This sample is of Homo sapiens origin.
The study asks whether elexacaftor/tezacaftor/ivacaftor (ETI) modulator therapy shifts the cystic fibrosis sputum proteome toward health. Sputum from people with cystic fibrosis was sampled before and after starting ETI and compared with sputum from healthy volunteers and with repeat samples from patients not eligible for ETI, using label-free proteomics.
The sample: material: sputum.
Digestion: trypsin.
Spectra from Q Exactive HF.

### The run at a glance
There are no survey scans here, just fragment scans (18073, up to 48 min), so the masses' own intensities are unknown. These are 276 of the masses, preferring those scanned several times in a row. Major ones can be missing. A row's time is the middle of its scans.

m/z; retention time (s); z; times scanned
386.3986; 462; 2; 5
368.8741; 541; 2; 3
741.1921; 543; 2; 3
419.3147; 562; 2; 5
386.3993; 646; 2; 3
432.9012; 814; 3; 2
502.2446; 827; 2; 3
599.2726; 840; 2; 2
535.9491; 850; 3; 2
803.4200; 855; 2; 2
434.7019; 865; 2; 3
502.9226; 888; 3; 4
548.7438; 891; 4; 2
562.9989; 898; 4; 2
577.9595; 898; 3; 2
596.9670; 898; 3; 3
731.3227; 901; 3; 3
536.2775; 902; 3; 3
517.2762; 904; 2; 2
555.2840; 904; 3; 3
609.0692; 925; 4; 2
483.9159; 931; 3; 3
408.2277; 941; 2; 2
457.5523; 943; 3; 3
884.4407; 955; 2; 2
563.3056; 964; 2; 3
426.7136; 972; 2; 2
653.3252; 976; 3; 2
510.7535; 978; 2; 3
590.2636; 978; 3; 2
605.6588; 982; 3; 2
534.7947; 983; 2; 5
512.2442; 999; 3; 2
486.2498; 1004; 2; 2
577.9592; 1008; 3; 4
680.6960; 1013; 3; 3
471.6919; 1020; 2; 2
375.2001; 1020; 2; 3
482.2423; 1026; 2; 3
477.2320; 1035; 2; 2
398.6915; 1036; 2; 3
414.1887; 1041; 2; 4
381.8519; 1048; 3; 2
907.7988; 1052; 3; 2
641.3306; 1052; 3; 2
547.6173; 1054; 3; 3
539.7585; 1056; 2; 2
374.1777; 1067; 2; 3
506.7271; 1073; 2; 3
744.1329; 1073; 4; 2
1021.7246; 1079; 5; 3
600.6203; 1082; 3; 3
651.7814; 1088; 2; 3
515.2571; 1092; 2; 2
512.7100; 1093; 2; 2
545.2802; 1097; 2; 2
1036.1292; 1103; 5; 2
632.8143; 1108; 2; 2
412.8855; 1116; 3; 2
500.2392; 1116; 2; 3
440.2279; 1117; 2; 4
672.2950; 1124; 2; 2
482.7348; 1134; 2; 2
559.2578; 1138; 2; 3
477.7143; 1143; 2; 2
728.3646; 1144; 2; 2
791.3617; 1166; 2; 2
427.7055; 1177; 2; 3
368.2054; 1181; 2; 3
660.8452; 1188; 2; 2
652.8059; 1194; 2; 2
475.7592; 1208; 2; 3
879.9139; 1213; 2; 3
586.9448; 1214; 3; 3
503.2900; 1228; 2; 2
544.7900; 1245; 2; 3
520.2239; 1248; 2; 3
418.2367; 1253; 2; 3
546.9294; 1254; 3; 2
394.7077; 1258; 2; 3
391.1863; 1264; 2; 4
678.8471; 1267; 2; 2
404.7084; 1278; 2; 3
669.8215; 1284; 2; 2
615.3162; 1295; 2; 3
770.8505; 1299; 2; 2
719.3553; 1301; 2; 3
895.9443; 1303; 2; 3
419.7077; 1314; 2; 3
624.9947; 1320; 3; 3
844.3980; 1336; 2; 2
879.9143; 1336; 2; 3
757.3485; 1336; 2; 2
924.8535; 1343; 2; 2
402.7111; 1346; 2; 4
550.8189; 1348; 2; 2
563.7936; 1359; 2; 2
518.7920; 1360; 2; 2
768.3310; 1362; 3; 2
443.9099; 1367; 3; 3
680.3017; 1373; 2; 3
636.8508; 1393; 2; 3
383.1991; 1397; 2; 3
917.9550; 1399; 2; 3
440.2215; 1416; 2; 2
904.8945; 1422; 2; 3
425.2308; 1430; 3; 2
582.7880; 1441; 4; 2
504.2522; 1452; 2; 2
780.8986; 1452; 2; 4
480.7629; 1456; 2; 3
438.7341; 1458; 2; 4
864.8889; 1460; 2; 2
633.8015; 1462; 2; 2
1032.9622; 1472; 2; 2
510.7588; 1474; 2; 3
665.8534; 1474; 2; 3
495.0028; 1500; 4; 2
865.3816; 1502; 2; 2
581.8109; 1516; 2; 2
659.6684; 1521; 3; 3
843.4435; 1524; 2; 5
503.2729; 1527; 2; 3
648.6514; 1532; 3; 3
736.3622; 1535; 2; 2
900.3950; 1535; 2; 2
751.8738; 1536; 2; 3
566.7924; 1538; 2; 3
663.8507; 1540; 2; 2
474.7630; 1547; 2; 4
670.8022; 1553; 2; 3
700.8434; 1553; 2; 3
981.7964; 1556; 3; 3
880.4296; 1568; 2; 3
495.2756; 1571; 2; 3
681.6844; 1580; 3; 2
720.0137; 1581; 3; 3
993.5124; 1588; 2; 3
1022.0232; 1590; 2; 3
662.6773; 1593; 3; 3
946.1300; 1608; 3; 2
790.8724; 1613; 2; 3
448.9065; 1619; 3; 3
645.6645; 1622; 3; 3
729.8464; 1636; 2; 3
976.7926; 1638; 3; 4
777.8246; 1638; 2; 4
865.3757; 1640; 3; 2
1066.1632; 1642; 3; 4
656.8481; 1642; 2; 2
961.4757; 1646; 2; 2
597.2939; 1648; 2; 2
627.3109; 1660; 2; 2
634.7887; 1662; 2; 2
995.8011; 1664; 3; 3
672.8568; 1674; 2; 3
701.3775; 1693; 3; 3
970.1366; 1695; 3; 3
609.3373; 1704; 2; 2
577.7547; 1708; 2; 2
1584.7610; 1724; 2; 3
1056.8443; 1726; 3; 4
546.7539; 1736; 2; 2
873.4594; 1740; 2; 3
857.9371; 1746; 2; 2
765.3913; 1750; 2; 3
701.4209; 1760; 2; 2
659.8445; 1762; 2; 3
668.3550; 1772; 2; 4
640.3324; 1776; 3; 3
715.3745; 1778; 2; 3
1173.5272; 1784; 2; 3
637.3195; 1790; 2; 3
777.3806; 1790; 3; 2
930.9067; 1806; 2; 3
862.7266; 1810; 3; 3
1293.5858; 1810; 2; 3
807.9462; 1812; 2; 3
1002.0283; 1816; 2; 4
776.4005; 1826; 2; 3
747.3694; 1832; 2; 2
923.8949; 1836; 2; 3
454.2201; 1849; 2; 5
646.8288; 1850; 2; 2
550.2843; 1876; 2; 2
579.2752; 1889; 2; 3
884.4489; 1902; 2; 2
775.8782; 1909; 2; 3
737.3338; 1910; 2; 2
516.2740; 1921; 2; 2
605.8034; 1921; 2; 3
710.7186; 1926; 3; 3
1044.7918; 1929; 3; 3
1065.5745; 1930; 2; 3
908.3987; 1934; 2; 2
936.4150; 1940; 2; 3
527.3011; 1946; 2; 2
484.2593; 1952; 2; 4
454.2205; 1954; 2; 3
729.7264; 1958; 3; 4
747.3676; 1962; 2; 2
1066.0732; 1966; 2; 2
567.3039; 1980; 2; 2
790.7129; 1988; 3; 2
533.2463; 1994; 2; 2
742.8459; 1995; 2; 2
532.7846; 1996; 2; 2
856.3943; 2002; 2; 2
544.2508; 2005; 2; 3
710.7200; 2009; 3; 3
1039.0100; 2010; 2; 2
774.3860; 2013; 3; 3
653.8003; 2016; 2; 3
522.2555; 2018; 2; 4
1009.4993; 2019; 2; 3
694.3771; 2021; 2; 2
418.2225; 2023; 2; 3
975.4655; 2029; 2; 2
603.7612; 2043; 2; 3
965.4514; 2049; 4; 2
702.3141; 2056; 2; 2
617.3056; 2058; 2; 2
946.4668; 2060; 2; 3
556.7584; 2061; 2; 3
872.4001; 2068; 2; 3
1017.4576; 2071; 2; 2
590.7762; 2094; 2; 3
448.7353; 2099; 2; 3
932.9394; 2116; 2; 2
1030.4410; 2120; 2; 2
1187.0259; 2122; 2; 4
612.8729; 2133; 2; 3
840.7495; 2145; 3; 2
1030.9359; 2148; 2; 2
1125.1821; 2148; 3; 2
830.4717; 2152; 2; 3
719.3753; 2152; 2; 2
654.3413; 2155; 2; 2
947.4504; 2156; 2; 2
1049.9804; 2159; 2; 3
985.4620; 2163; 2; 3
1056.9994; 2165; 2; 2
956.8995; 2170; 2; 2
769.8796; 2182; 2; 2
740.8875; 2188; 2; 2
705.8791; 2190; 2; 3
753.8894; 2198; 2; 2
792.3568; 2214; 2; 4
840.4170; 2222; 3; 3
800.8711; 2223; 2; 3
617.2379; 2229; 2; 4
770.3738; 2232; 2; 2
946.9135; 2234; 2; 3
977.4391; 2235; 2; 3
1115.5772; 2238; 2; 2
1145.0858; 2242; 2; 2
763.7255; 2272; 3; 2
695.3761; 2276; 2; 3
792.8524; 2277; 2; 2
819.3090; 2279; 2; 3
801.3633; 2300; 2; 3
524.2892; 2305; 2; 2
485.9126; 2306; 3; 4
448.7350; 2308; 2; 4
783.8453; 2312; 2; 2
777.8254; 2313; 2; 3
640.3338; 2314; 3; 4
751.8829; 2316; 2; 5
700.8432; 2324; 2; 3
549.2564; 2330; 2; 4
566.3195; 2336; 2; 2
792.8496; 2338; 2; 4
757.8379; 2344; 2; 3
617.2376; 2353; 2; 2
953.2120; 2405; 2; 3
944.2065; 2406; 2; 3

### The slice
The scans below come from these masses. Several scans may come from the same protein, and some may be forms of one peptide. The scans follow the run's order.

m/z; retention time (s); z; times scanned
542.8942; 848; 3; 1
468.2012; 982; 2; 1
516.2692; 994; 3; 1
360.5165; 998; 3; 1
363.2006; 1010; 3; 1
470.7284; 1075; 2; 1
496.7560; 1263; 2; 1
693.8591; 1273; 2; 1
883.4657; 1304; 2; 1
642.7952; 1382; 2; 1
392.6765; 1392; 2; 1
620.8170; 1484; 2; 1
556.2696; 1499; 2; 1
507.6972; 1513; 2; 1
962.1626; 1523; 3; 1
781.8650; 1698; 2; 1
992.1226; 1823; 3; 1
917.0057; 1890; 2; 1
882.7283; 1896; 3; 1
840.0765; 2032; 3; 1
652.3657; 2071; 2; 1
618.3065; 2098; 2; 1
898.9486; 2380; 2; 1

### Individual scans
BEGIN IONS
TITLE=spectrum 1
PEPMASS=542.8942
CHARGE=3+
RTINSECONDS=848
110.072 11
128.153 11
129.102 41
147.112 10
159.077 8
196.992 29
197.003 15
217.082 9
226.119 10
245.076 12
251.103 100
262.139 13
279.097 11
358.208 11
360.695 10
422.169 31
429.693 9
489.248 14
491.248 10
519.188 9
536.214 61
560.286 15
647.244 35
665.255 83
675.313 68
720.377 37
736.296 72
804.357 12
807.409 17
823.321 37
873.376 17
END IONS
Proposed peptides:
1) KTC(+57.02)VADESAENC(+57.02)DK (99%)
From: Albumin (ALB, P02768)
Matched peaks:
y1+ 147.112
y2+ 262.139
y3+ 422.169
y4+ 536.214
y5+ 665.255
y6+ 736.296
y7+ 823.321
b4+ 489.248
b5+ 560.286
b6+ 675.313
b7+ 804.357
y1-H2O+ 129.102
y4-NH3+ 519.188
y5-H2O+ 647.244
b8-H2O+ 873.376
internal SA 159.077
internal ES 217.082
internal DE 245.076

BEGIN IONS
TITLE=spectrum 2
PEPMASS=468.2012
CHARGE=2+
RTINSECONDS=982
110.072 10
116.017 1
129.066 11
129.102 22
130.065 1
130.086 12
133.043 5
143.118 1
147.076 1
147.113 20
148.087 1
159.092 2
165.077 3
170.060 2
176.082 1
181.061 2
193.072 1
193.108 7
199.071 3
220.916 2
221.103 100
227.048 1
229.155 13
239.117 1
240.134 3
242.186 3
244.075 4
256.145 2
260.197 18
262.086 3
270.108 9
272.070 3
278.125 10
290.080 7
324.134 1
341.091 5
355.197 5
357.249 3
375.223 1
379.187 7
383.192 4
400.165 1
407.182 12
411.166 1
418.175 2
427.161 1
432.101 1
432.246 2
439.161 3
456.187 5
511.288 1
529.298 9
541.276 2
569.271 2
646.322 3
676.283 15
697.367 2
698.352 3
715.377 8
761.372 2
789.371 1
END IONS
Proposed peptides: unassigned

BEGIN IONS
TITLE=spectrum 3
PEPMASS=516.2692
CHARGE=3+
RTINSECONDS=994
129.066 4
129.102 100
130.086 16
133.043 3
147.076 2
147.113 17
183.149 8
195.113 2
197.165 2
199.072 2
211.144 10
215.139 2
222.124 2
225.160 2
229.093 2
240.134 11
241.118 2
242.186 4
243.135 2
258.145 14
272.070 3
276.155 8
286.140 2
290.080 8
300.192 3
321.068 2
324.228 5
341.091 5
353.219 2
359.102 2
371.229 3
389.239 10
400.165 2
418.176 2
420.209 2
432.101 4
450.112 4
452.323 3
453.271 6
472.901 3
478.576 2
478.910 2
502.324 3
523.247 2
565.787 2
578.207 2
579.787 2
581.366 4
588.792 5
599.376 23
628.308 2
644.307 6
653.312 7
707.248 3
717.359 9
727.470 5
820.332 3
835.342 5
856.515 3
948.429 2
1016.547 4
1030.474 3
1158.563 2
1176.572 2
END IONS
Proposed peptides:
1) LKEC(+57.02)C(+57.02)EKPLLEK (99%)
From: Albumin (ALB, P02768)
Matched peaks:
y1+ 147.113
y2+ 276.155
y3+ 389.239
y4+ 502.324
y5+ 599.376
y5++ 300.192
y6+ 727.470
y7+ 856.515
y8+ 1016.547
y9+ 1176.572
y9++ 588.792
y10++ 653.312
y11++ 717.359
y11+++ 478.576
b2+ 242.186
b3+ 371.229
b6+ 820.332
b7+ 948.429
b8++ 523.247
b9+ 1158.563
b9++ 579.787
y1-H2O+ 129.102
y1-NH3+ 130.086
y2-H2O+ 258.145
y5-H2O+ 581.366
y10-H2O++ 644.307
b2-NH3+ 225.160
b3-H2O+ 353.219
internal PL-CO 183.149
internal PL 211.144
internal LE-CO 215.139
internal LE 243.135
internal EC(+57.02)-H2O 272.070
internal EC(+57.02) 290.080
internal C(+57.02)C(+57.02) 321.068
internal PLL 324.228
internal KEC(+57.02)-H2O 400.165
internal KEC(+57.02) 418.176
internal EC(+57.02)C(+57.02)-H2O 432.101
internal EC(+57.02)C(+57.02) 450.112
internal KPLL 452.323
internal PLLE 453.271
internal KEC(+57.02)C(+57.02) 578.207
imm(C(cam)) 133.043
y11+++ iso1 478.910

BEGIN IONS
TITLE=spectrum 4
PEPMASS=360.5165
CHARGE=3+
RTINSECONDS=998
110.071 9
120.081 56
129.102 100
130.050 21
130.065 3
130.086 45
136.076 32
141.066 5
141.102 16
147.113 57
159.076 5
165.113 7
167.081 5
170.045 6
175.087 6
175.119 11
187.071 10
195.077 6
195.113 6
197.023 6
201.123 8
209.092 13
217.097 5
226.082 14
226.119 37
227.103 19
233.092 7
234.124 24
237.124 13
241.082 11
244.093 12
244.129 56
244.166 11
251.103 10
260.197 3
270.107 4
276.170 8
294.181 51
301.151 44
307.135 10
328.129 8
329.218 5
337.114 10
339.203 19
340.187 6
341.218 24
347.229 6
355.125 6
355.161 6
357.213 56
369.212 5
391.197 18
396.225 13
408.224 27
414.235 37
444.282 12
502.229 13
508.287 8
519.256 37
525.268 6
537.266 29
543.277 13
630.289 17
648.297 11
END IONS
Proposed peptides:
1) KDLGEENFK (99%)
From: Albumin (ALB, P02768)
Matched peaks:
y1+ 147.113
y2+ 294.181
y3+ 408.224
y4+ 537.266
b2+ 244.129
b3+ 357.213
b4+ 414.235
b5+ 543.277
y1-H2O+ 129.102
y1-NH3+ 130.086
y2-H2O+ 276.170
y3-NH3+ 391.197
y4-H2O+ 519.256
y5-H2O+ 648.297
b2-H2O+ 226.119
b2-NH3+ 227.103
b3-H2O+ 339.203
b3-NH3+ 340.187
b4-H2O+ 396.225
b5-H2O+ 525.268
a3+ 329.218
internal GE-CO 159.076
internal GE 187.071
internal EN-H2O 226.082
internal EN 244.093
imm(F) 120.081

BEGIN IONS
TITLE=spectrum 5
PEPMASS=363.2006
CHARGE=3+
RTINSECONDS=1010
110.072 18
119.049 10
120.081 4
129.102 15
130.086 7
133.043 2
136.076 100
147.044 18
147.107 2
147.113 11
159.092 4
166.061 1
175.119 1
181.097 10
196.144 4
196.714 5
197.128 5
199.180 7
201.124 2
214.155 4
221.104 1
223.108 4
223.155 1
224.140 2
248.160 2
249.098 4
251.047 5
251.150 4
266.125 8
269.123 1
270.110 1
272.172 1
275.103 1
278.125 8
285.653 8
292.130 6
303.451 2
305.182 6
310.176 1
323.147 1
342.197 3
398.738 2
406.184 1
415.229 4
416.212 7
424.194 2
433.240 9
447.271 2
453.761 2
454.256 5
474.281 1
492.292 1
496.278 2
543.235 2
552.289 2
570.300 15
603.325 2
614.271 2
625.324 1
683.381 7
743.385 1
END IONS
Proposed peptides:
1) YQLIHQGTK (99%)
From: Glucose-6-phosphate isomerase (GPI, P06744)
Matched peaks:
y1+ 147.113
y2+ 248.160
y3+ 305.182
y4+ 433.240
y5+ 570.300
y5++ 285.653
y6+ 683.381
y6++ 342.197
y7++ 398.738
b2+ 292.130
y1-H2O+ 129.102
y1-NH3+ 130.086
y4-H2O+ 415.229
y4-NH3+ 416.212
y5-H2O+ 552.289
y8-H2O++ 453.761
y8-NH3++ 454.256
b2-NH3+ 275.103
internal IH-CO 223.155
internal IH 251.150
internal HQ 266.125
internal HQG 323.147
internal HQGT 424.194
internal QLIH 492.292
imm(H) 110.072
imm(Y) 136.076

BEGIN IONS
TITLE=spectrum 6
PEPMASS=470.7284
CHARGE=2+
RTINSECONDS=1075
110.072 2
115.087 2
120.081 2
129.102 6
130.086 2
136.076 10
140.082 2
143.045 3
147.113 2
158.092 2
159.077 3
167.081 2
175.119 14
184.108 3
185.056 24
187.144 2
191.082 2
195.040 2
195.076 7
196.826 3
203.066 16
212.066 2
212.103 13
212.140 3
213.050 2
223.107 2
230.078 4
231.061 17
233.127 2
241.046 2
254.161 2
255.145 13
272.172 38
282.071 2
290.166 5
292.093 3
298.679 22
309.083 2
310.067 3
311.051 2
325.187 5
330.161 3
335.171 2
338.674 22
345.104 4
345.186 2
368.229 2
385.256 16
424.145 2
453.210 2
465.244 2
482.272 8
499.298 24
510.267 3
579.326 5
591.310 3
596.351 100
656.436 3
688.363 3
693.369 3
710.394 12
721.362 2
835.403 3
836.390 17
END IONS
Proposed peptides:
1) DDNPNLPR (99%)
From: Albumin (ALB, P02768)
Matched peaks:
y1+ 175.119
y2+ 272.172
y3+ 385.256
y4+ 499.298
y5+ 596.351
y5++ 298.679
y6+ 710.394
b2+ 231.061
b3+ 345.104
y1-NH3+ 158.092
y2-H2O+ 254.161
y2-NH3+ 255.145
y3-NH3+ 368.229
y4-NH3+ 482.272
y5-NH3+ 579.326
y5-NH3++ 290.166
y6-NH3+ 693.369
b2-H2O+ 213.050
b4-H2O+ 424.145
a2+ 203.066
internal NP-CO 184.108
internal NP 212.103
internal DN 230.078
internal PNL 325.187

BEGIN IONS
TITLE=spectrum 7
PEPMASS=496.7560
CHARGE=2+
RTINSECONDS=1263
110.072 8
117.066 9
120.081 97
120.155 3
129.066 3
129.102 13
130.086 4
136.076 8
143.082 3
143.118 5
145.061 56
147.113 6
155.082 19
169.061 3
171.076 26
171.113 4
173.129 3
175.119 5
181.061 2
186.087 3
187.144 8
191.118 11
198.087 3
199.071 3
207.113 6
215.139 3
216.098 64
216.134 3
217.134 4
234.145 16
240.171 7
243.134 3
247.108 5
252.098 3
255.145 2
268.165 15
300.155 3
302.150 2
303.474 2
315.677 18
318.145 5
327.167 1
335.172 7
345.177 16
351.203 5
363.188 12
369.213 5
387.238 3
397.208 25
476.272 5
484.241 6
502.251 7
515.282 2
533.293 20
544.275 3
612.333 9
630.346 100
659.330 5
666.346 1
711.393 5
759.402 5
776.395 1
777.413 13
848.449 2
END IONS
Proposed peptides:
1) SGAFPGIESK (99%)
From: Neutrophil collagenase (MMP8, P22894)
Matched peaks:
y1+ 147.113
y2+ 234.145
y3+ 363.188
y4+ 476.272
y5+ 533.293
y6+ 630.346
y6++ 315.677
y7+ 777.413
y8+ 848.449
b2+ 145.061
b3+ 216.098
y1-H2O+ 129.102
y1-NH3+ 130.086
y2-H2O+ 216.134
y3-H2O+ 345.177
y5-H2O+ 515.282
y6-H2O+ 612.333
y7-H2O+ 759.402
b3-H2O+ 198.087
a2+ 117.066
internal GA 129.066
internal GI-CO 143.118
internal PG 155.082
internal GI 171.113
internal IE-CO 215.139
internal IE 243.134
internal PGI 268.165
internal GIE 300.155
internal FPG 302.150
internal PGIE 397.208
internal PGIES 484.241
imm(F) 120.081

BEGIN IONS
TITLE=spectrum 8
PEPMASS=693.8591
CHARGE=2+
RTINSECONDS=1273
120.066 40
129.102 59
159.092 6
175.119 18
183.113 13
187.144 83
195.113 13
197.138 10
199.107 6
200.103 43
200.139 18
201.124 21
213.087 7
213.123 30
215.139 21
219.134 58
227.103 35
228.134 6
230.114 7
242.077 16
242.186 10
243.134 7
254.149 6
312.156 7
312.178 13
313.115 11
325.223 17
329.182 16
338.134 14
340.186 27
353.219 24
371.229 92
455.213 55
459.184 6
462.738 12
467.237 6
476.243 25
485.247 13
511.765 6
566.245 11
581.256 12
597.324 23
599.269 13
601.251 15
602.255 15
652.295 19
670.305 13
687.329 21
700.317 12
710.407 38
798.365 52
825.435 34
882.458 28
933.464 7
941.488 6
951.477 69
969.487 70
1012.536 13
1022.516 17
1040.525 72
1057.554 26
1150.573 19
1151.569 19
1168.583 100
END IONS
Proposed peptides:
1) KIEPELDGSAQVT (99%)
From: Glucose-6-phosphate isomerase (GPI, P06744)
Matched peaks:
y1+ 120.066
y2+ 219.134
b2+ 242.186
b3+ 371.229
b5+ 597.324
b6+ 710.407
b7+ 825.435
b8+ 882.458
b9+ 969.487
b9++ 485.247
b10+ 1040.525
b11+ 1168.583
y2-H2O+ 201.124
y3-H2O+ 329.182
b3-H2O+ 353.219
b9-H2O+ 951.477
b9-H2O++ 476.243
b10-H2O+ 1022.516
b10-H2O++ 511.765
b11-H2O+ 1150.573
a9+ 941.488
a10+ 1012.536
internal EP-CO 199.107
internal AQ 200.103
internal QV-CO 200.139
internal IE-CO 215.139
internal EP 227.103
internal QV 228.134
internal IE 243.134
internal IEP 340.186
internal PELD 455.213
internal PELDGS 599.269
b11-H2O+ iso1 1151.569

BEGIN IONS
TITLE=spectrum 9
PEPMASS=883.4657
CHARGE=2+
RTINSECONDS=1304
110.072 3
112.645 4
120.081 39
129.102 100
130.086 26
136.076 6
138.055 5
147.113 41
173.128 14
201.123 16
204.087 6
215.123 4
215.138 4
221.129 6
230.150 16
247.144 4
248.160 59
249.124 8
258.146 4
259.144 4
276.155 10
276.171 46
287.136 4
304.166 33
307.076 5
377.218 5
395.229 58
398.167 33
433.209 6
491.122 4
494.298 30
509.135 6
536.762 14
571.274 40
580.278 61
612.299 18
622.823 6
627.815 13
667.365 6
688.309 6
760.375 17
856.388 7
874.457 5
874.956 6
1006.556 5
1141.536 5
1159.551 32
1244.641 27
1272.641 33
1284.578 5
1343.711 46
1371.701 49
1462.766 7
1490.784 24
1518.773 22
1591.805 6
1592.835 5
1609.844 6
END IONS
Proposed peptides:
1) (+57.02)-VFEGNRPTNSIVFTK (85%)
From: Glucose-6-phosphate isomerase (GPI, P06744)
Matched peaks:
y1+ 147.113
y2+ 248.160
y3+ 395.229
y4+ 494.298
y9+ 1006.556
y12++ 667.365
y13+ 1462.766
y14+ 1609.844
b2+ 304.166
b3+ 433.209
b6+ 760.375
b9++ 536.762
b10+ 1159.551
b10++ 580.278
b11+ 1272.641
b12+ 1371.701
b13+ 1518.773
y1-NH3+ 130.086
y2-H2O+ 230.150
y3-H2O+ 377.218
b10-H2O+ 1141.536
b10-H2O++ 571.274
b11-H2O++ 627.815
a1+ 129.102
a2+ 276.171
a11+ 1244.641
a12+ 1343.711
a13+ 1490.784
p-H2O++ 874.457
p-NH3++ 874.956
internal SI-CO 173.128
internal SI 201.123
internal FT-CO 221.129
internal VF 247.144
internal FT 249.124
imm(F) 120.081

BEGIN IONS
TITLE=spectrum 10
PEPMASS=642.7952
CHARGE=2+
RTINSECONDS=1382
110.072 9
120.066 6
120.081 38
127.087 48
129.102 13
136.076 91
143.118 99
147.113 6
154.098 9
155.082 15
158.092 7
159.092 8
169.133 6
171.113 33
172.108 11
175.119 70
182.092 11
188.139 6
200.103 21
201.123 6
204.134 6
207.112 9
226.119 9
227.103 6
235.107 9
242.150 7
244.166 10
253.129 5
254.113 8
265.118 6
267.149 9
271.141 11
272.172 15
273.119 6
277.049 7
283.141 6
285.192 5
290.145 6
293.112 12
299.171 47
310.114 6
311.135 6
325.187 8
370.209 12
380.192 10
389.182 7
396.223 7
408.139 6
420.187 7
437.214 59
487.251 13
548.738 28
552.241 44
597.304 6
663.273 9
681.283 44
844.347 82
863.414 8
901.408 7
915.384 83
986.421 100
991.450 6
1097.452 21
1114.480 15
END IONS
Proposed peptides:
1) GIQAAYEDFDR (99%)
From: Neutrophil collagenase (MMP8, P22894)
Matched peaks:
y1+ 175.119
y2+ 290.145
y3+ 437.214
y4+ 552.241
y5+ 681.283
y6+ 844.347
y7+ 915.384
y8+ 986.421
y9+ 1114.480
b2+ 171.113
b3+ 299.171
b4+ 370.209
y1-NH3+ 158.092
y2-NH3+ 273.119
y3-NH3+ 420.187
y5-H2O+ 663.273
y9-NH3+ 1097.452
y9-H2O++ 548.738
a2+ 143.118
internal QA-CO 172.108
internal QA 200.103
internal AY-CO 207.112
internal AY 235.107
internal IQ 242.150
internal YE-CO 265.118
internal QAA 271.141
internal YE 293.112
internal YED 408.139
imm(F) 120.081
imm(Y) 136.076

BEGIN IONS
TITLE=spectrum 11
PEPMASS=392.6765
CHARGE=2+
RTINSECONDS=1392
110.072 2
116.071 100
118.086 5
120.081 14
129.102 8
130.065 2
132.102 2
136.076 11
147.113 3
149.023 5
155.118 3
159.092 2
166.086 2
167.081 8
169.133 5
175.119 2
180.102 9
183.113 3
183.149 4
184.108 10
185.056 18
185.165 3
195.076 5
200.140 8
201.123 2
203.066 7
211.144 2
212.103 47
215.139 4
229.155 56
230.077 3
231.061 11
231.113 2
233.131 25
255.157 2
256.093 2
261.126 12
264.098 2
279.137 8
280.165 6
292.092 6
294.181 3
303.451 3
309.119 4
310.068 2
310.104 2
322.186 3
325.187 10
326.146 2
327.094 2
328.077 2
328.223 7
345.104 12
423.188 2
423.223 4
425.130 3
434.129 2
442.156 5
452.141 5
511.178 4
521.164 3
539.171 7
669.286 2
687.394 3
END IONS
Against scan 6, the neutral mass is about 156.10 Da lighter. The peaks in common include that scan's b2+ and b3+. Moved by the same mass: that scan's y2+ to 116.071 (y1+ here), y3+ to 229.155 (y2+ here).
Proposed peptides:
1) DDNPNLP (95%)
From: Albumin (ALB, P02768)
Matched peaks:
y1+ 116.071
y2+ 229.155
b2+ 231.061
b3+ 345.104
b4+ 442.156
b6+ 669.286
y2-H2O+ 211.144
y3-H2O+ 325.187
y4-NH3+ 423.223
b3-H2O+ 327.094
b3-NH3+ 328.077
b4-NH3+ 425.130
b5-NH3+ 539.171
a2+ 203.066
internal NP-CO 184.108
internal NP 212.103
internal DN 230.077
internal NPN 326.146

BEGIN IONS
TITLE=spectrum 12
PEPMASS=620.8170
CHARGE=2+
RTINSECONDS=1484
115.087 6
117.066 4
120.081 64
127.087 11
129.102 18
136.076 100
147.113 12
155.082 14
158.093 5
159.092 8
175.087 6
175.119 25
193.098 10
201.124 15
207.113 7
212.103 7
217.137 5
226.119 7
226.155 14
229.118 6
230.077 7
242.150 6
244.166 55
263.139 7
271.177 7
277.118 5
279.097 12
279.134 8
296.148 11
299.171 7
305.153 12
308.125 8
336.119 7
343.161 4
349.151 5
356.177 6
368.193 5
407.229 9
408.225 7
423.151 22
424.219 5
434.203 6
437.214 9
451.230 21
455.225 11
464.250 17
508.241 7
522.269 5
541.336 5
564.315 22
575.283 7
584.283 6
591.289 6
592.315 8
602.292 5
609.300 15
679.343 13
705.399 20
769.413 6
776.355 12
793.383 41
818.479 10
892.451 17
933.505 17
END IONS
Proposed peptides:
1) SGYDILQGYPK (90%)
From: Neutrophil collagenase (MMP8, P22894)
Matched peaks:
y1+ 147.113
y2+ 244.166
y3+ 407.229
y4+ 464.250
y5+ 592.315
y6+ 705.399
y7+ 818.479
y8+ 933.505
b3+ 308.125
b4+ 423.151
y1-H2O+ 129.102
y2-H2O+ 226.155
y5-NH3+ 575.283
a2+ 117.066
internal LQG 299.171
internal GYD 336.119
internal QGY 349.151
imm(Y) 136.076

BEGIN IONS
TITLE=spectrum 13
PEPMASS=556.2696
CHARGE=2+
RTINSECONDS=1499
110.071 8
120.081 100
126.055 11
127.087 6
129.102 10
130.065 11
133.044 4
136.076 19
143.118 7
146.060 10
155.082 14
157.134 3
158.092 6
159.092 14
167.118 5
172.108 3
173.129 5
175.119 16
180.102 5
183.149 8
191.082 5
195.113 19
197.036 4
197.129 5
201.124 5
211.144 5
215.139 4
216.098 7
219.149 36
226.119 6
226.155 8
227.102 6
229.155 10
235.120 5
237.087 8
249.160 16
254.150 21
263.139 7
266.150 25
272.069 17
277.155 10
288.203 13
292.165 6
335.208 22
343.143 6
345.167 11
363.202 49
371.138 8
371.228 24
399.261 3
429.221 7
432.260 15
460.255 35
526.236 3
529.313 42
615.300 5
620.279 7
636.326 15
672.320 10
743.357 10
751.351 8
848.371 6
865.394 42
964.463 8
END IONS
Proposed peptides:
1) FVNDQFWR (90%)
From: Neutrophil collagenase (MMP8, P22894)
Matched peaks:
y1+ 175.119
y4+ 636.326
y6+ 865.394
y7+ 964.463
y1-NH3+ 158.092
y6-NH3+ 848.371
a2+ 219.149
imm(F) 120.081
imm(W) 159.092

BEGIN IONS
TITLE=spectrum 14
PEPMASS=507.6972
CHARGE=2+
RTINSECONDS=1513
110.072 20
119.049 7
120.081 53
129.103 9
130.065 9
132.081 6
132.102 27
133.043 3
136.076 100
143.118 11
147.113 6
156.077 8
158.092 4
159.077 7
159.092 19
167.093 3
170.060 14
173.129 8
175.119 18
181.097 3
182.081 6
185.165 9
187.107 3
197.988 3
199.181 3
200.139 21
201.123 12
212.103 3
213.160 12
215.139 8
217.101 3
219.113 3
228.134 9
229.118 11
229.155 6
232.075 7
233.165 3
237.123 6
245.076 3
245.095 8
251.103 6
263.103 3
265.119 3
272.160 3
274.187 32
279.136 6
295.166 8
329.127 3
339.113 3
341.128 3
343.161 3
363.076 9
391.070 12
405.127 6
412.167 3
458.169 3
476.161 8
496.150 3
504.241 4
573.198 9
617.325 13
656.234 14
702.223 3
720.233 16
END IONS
Proposed peptides:
1) M(+15.99)PC(+57.02)AEDYL (65%)
From: Albumin (ALB, P02768), if the peptide is right
Matched peaks:
y1+ 132.102
y2+ 295.166
b2+ 245.095
b3+ 405.127
b4+ 476.161
b6+ 720.233
b2-CH4SO+ 181.097
b3-CH4SO+ 341.128
b4-CH4SO+ 412.167
b6-CH4SO+ 656.234
b6-H2O+ 702.223
a2+ 217.101
internal PC(+57.02)A 329.127
internal PC(+57.02)AE 458.169
internal PC(+57.02)AED 573.198
imm(C(cam)) 133.043
imm(Y) 136.076

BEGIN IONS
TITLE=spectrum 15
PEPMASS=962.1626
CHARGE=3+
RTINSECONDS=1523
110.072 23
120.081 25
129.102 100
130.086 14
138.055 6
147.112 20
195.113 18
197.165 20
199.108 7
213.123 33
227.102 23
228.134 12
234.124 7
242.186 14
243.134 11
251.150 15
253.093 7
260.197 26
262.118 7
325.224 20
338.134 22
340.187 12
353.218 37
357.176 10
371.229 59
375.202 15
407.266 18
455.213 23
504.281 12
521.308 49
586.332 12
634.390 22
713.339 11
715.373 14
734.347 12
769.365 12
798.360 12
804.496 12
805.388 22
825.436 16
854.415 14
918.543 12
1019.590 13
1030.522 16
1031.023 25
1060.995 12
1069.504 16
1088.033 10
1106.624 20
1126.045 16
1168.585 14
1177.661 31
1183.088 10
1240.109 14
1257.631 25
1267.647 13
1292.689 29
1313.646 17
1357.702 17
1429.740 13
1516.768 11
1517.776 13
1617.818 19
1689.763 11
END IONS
Compared with scan 8, this peptide measures about 1497.76 Da heavier. Recurring here: that scan's b2+, b3+, b7+ and b11+. Moved by the same mass: scan 8's y1+ to 1617.818 (y15+ here).
Proposed peptides:
1) KIEPELDGSAQVTSHDASTNGLINFIK (99%)
From: Glucose-6-phosphate isomerase (GPI, P06744)
Matched peaks:
y1+ 147.112
y2+ 260.197
y3+ 407.266
y4+ 521.308
y5+ 634.390
y7+ 804.496
y8+ 918.543
y9+ 1019.590
y10+ 1106.624
y11+ 1177.661
y12+ 1292.689
y13+ 1429.740
y13++ 715.373
y14+ 1516.768
y15+ 1617.818
y20++ 1030.522
y21++ 1088.033
y24++ 1257.631
b2+ 242.186
b3+ 371.229
b7+ 825.436
b11+ 1168.585
b12+ 1267.647
b16++ 854.415
b21++ 1069.504
b22++ 1126.045
y1-H2O+ 129.102
y1-NH3+ 130.086
y4-NH3+ 504.281
y25-NH3++ 1313.646
b3-H2O+ 353.218
b21-NH3++ 1060.995
internal EP-CO 199.108
internal EP 227.102
internal QV 228.134
internal NF-CO 234.124
internal IE 243.134
internal HD 253.093
internal NF 262.118
internal IEP 340.187
internal INF 375.202
internal PELD 455.213
imm(H) 110.072
imm(F) 120.081
y20++ iso1 1031.023
y14+ iso1 1517.776

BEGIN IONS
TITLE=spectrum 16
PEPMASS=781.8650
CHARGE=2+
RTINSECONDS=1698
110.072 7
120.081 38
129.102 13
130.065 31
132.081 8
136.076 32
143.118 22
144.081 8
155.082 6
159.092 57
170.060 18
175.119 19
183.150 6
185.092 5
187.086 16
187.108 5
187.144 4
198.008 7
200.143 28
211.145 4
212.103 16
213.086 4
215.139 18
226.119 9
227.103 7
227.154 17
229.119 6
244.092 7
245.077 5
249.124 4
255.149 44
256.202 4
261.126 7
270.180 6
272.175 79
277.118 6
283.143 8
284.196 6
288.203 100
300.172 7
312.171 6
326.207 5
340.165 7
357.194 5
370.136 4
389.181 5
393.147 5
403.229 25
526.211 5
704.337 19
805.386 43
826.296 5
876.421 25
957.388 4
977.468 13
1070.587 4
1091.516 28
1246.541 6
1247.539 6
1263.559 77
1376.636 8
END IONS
Proposed peptides:
1) WLGDNTATWDDLR (99%)
From: Maltase-glucoamylase (MGAM, O43451)
Matched peaks:
y1+ 175.119
y2+ 288.203
y3+ 403.229
y5+ 704.337
y6+ 805.386
y7+ 876.421
y8+ 977.468
y9+ 1091.516
y11+ 1263.559
y12+ 1376.636
b2+ 300.172
b3+ 357.194
y11-NH3+ 1246.541
a2+ 272.175
internal DL 229.119
imm(W) 159.092
y11-NH3+ iso1 1247.539

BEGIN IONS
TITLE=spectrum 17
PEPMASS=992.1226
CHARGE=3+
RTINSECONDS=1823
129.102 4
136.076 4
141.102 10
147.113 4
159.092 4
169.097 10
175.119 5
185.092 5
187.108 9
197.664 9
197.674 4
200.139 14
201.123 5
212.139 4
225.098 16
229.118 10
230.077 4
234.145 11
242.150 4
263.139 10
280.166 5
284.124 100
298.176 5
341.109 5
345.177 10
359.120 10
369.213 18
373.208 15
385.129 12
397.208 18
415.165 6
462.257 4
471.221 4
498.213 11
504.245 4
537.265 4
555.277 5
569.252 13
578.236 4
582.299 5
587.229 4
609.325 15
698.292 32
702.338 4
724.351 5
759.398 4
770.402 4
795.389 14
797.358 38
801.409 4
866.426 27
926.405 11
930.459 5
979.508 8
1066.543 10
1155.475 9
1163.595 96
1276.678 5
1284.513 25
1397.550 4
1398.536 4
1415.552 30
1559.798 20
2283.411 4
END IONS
Proposed peptides:
1) SHC(+57.02)IAEVENDEMPADLPSLAADFVESK (99%)
From: Albumin (ALB, P02768)
Matched peaks:
y1+ 147.113
y2+ 234.145
y4+ 462.257
y5+ 609.325
y6+ 724.351
y7+ 795.389
y8+ 866.426
y9+ 979.508
y10+ 1066.543
y11+ 1163.595
y11++ 582.299
y12+ 1276.678
y15+ 1559.798
b2+ 225.098
b3+ 385.129
b4+ 498.213
b5+ 569.252
b6+ 698.292
b7+ 797.358
b8+ 926.405
b10+ 1155.475
b10++ 578.236
b11+ 1284.513
b12+ 1415.552
y1-H2O+ 129.102
y3-H2O+ 345.177
b12-H2O+ 1397.550
b12-NH3+ 1398.536
internal PA-CO 141.102
internal PA 169.097
internal PS 185.092
internal SL 201.123
internal EV 229.118
internal ND 230.077
internal LPS-H2O 280.166
internal PAD 284.124
internal LPS 298.176
internal END-H2O 341.109
internal END 359.120
internal PSLA 369.213
internal PADL 397.208
internal MPAD 415.165
internal PSLAAD 555.277

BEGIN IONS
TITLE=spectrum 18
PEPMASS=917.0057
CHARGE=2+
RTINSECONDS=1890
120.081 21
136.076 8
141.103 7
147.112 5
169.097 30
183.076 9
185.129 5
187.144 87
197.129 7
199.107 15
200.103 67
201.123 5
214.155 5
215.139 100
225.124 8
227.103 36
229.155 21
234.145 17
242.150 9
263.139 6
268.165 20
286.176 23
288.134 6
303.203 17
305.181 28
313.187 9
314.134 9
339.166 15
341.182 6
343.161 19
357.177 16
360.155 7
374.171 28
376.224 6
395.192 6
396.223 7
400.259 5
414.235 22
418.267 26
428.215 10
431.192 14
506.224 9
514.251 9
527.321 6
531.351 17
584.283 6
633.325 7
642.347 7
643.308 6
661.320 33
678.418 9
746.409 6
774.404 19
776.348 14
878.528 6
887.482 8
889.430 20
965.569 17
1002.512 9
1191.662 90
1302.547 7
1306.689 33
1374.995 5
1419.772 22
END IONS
Proposed peptides:
1) TLAQLN(+0.98)PESSLFIIASK (99%)
From: Glucose-6-phosphate isomerase (GPI, P06744)
Matched peaks:
y1+ 147.112
y2+ 234.145
y3+ 305.181
y4+ 418.267
y5+ 531.351
y6+ 678.418
y8+ 878.528
y9+ 965.569
y11+ 1191.662
y12+ 1306.689
y13+ 1419.772
b2+ 215.139
b3+ 286.176
b4+ 414.235
b5+ 527.321
b6+ 642.347
y4-H2O+ 400.259
b2-H2O+ 197.129
b3-H2O+ 268.165
b4-H2O+ 396.223
a2+ 187.144
internal LA 185.129
internal PE-CO 199.107
internal AQ 200.103
internal SL 201.123
internal QL-CO 214.155
internal PE 227.103
internal QL 242.150
internal LAQ 313.187
internal PES 314.134
internal QLN(+0.98) 357.177
internal AQLN(+0.98) 428.215
internal PESSL 514.251
internal PESSLF 661.320
imm(F) 120.081

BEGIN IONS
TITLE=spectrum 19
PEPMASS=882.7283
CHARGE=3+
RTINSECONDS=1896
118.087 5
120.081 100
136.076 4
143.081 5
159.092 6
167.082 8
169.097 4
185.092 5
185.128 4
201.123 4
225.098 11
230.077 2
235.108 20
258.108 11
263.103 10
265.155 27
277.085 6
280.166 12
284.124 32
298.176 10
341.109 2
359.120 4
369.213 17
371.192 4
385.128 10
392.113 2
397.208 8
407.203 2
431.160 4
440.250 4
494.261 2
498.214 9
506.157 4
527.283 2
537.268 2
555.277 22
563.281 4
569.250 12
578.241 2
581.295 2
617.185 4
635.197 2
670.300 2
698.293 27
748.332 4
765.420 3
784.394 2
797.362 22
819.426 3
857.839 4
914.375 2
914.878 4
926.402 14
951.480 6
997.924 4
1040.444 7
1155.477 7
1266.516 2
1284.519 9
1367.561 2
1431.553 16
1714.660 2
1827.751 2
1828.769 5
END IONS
Against scan 17, the neutral mass is about 328.18 Da lighter. Shared peaks include that scan's b4+, b5+, b6+, b7+, b8+, b10+, b10++ and b11+.
Proposed peptides:
1) SHC(+57.02)IAEVENDEM(+15.99)PADLPSLAADFV (99%)
From: Albumin (ALB, P02768)
Matched peaks:
y1+ 118.087
y2+ 265.155
y8+ 819.426
b2+ 225.098
b3+ 385.128
b4+ 498.214
b5+ 569.250
b6+ 698.293
b7+ 797.362
b8+ 926.402
b9+ 1040.444
b10+ 1155.477
b10++ 578.241
b11+ 1284.519
b12+ 1431.553
b15+ 1714.660
b15++ 857.839
b16+ 1827.751
b16++ 914.375
b11-H2O+ 1266.516
b12-CH4SO+ 1367.561
a6+ 670.300
internal AA 143.081
internal PS-H2O 167.082
internal PA 169.097
internal PS 185.092
internal IA 185.128
internal SL 201.123
internal ND 230.077
internal DF-CO 235.108
internal AAD 258.108
internal DF 263.103
internal EM(+15.99) 277.085
internal LPS-H2O 280.166
internal PAD 284.124
internal LPS 298.176
internal END-H2O 341.109
internal END 359.120
internal PSLA 369.213
internal LAAD 371.192
internal DEM(+15.99) 392.113
internal PADL 397.208
internal M(+15.99)PAD 431.160
internal PSLAA 440.250
internal PADLP 494.261
internal NDEM(+15.99) 506.157
internal PSLAAD 555.277
internal PADLPS 581.295
imm(F) 120.081
b16++ iso1 914.878
b16+ iso1 1828.769

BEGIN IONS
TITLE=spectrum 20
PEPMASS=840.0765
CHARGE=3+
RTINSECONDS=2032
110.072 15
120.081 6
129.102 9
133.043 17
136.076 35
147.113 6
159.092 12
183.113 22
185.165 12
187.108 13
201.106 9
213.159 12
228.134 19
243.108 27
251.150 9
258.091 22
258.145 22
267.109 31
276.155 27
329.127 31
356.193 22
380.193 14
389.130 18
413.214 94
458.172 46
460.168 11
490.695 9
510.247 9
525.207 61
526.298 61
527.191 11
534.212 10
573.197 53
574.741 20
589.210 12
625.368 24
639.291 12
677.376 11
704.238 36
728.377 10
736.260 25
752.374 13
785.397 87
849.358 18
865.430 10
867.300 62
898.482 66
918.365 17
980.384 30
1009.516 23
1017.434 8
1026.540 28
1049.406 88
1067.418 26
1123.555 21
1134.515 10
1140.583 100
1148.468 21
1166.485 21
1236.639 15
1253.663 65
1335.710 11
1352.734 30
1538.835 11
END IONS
Proposed peptides:
1) MPC(+57.02)AEDYLSVVLNQLC(+57.02)VLHEK (50%)
2) PMC(+57.02)AEDYLSVVLNQLC(+57.02)VLHEK (45%)
The peaks leave doubt about the order of one residue pair.
From: Albumin (ALB, P02768), if the peptide is right
Matched peaks (first sequence):
y1+ 147.113
y2+ 276.155
y3+ 413.214
y4+ 526.298
y5+ 625.368
y6+ 785.397
y7+ 898.482
y8+ 1026.540
y9+ 1140.583
y10+ 1253.663
y11+ 1352.734
y13+ 1538.835
b3+ 389.130
b4+ 460.168
b5+ 589.210
b6+ 704.238
b7+ 867.300
b8+ 980.384
b9+ 1067.418
b10+ 1166.485
y1-H2O+ 129.102
y2-H2O+ 258.145
y8-NH3+ 1009.516
y9-NH3+ 1123.555
y10-NH3+ 1236.639
y11-NH3+ 1335.710
b9-H2O+ 1049.406
b10-H2O+ 1148.468
a2+ 201.106
internal VL-CO 185.165
internal SV 187.108
internal VL 213.159
internal LN 228.134
internal NQ 243.108
internal LH 251.150
internal PC(+57.02) 258.091
internal HE 267.109
internal PC(+57.02)A 329.127
internal LNQ 356.193
internal LHE 380.193
internal PC(+57.02)AE 458.172
internal C(+57.02)VLH 510.247
internal PC(+57.02)AED 573.197
internal PC(+57.02)AEDY 736.260
imm(H) 110.072
imm(C(cam)) 133.043
imm(Y) 136.076

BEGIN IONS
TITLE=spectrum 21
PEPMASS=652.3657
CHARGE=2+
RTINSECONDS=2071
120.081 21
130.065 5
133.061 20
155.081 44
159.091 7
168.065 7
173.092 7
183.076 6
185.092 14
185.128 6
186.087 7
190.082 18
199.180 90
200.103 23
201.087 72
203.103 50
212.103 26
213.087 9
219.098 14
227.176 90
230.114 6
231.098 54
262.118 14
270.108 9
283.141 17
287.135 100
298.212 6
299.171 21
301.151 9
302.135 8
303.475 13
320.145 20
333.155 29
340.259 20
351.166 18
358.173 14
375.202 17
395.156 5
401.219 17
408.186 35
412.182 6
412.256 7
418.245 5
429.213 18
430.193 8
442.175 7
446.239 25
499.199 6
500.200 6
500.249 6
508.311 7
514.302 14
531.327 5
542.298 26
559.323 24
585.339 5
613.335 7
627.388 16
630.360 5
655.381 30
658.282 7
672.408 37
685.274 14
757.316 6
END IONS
Proposed peptides:
1) ILLANFLAQTEA (80%)
From: Glucose-6-phosphate isomerase (GPI, P06744), if the peptide is right
Matched peaks:
y2+ 219.098
y3+ 320.145
b2+ 227.176
b3+ 340.259
b6+ 672.408
y2-H2O+ 201.087
y3-H2O+ 302.135
y4-H2O+ 430.193
b5-NH3+ 508.311
b6-NH3+ 655.381
a2+ 199.180
internal AQT-H2O 283.141
internal LLA 298.212
internal LAN 299.171
internal AQT 301.151
internal ANF 333.155
internal NFL 375.202
internal LLAN 412.256
internal LANF 446.239
imm(F) 120.081

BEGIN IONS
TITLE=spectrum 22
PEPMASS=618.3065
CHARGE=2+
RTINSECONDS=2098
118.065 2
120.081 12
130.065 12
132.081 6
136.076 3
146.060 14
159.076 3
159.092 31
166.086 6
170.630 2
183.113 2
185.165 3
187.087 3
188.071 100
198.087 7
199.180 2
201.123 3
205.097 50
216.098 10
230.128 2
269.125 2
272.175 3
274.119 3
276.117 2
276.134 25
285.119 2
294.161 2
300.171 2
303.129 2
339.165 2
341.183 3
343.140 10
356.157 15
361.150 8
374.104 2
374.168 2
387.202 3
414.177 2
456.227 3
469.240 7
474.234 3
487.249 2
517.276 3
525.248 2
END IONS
Proposed peptides:
1) ASQSISSWLAW (99%)
From: Immunoglobulin kappa variable 1-5 (IGKV1-5, P01602)
Matched peaks:
y1+ 205.097
y2+ 276.134
b2+ 159.076
b4+ 374.168
b5+ 487.249
y1-H2O+ 187.087
b3-H2O+ 269.125
b4-H2O+ 356.157
b5-H2O+ 469.240
internal SQS-H2O 285.119
internal SQS 303.129
internal SSW-H2O 343.140
internal SSW 361.150
internal SWL 387.202
internal ISSW 474.234
imm(W) 159.092

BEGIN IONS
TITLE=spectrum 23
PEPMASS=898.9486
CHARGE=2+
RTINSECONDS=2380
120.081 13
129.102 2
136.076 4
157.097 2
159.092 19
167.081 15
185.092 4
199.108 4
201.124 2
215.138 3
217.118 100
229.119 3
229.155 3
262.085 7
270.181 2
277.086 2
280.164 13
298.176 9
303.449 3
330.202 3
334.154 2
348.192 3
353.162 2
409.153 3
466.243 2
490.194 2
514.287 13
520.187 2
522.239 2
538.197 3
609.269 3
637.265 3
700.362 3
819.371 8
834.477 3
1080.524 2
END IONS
Proposed peptides:
1) VEM(+15.99)NFISLFWPSLPT (99%)
From: Neutrophil collagenase (MMP8, P22894)
Matched peaks:
y2+ 217.118
y3+ 330.202
y5+ 514.287
y6+ 700.362
b2+ 229.119
b4+ 490.194
b5+ 637.265
y2-H2O+ 199.108
b7-H2O+ 819.371
a2+ 201.124
a5+ 609.269
internal PS-CO 157.097
internal PS-H2O 167.081
internal PS 185.092
internal M(+15.99)N 262.085
internal EM(+15.99) 277.086
internal PSL-H2O 280.164
internal PSL 298.176
internal FW 334.154
internal FIS 348.192
internal M(+15.99)NF 409.153
internal M(+15.99)NFI 522.239
internal EM(+15.99)NF 538.197
imm(F) 120.081
imm(W) 159.092

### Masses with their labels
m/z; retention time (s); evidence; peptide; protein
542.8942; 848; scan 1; KTC(+57.02)VADESAENC(+57.02)DK; ALB
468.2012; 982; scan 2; not assigned; -
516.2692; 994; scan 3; LKEC(+57.02)C(+57.02)EKPLLEK; ALB
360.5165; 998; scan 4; KDLGEENFK; ALB
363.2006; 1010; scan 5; YQLIHQGTK; GPI
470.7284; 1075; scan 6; DDNPNLPR; ALB
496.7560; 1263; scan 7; SGAFPGIESK; MMP8
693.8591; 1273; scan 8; KIEPELDGSAQVT; GPI
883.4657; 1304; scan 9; (+57.02)-VFEGNRPTNSIVFTK; GPI
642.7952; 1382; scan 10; GIQAAYEDFDR; MMP8
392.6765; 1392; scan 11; DDNPNLP; ALB
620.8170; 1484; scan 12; SGYDILQGYPK; MMP8
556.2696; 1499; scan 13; FVNDQFWR; MMP8
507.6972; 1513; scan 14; M(+15.99)PC(+57.02)AEDYL (uncertain); ALB, if the peptide is right
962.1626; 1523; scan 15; KIEPELDGSAQVTSHDASTNGLINFIK; GPI
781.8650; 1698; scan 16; WLGDNTATWDDLR; MGAM
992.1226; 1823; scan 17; SHC(+57.02)IAEVENDEMPADLPSLAADFVESK; ALB
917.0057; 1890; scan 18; TLAQLN(+0.98)PESSLFIIASK; GPI
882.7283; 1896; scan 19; SHC(+57.02)IAEVENDEM(+15.99)PADLPSLAADFV; ALB
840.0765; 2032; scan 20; MPC(+57.02)AEDYLSVVLNQLC(+57.02)VLHEK (uncertain); ALB, if the peptide is right
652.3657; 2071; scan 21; ILLANFLAQTEA (uncertain); GPI, if the peptide is right
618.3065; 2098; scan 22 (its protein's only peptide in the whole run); ASQSISSWLAW; IGKV1-5 (rests on one peptide)
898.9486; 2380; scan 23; VEM(+15.99)NFISLFWPSLPT; MMP8

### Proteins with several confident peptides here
- Scans 1, 3, 4, 6, 11, 17 and 19: 7 peptides of Albumin (ALB, P02768). These scans cover residues 36-44, 75-88, 131-138 and 299-337 of its 609 residues. Scans 14 and 20 may belong here too.
- Scans 5, 8, 9, 15 and 18: 5 peptides of Glucose-6-phosphate isomerase (GPI, P06744). These scans cover residues 195-211, 392-400, 467-481 and 524-550 of its 558 residues. Scan 21 may belong here too.
- Scans 7, 10, 12, 13 and 23: 5 peptides of Neutrophil collagenase (MMP8, P22894). These scans cover residues 313-338, 353-363, 390-397 and 414-423 of its 467 residues.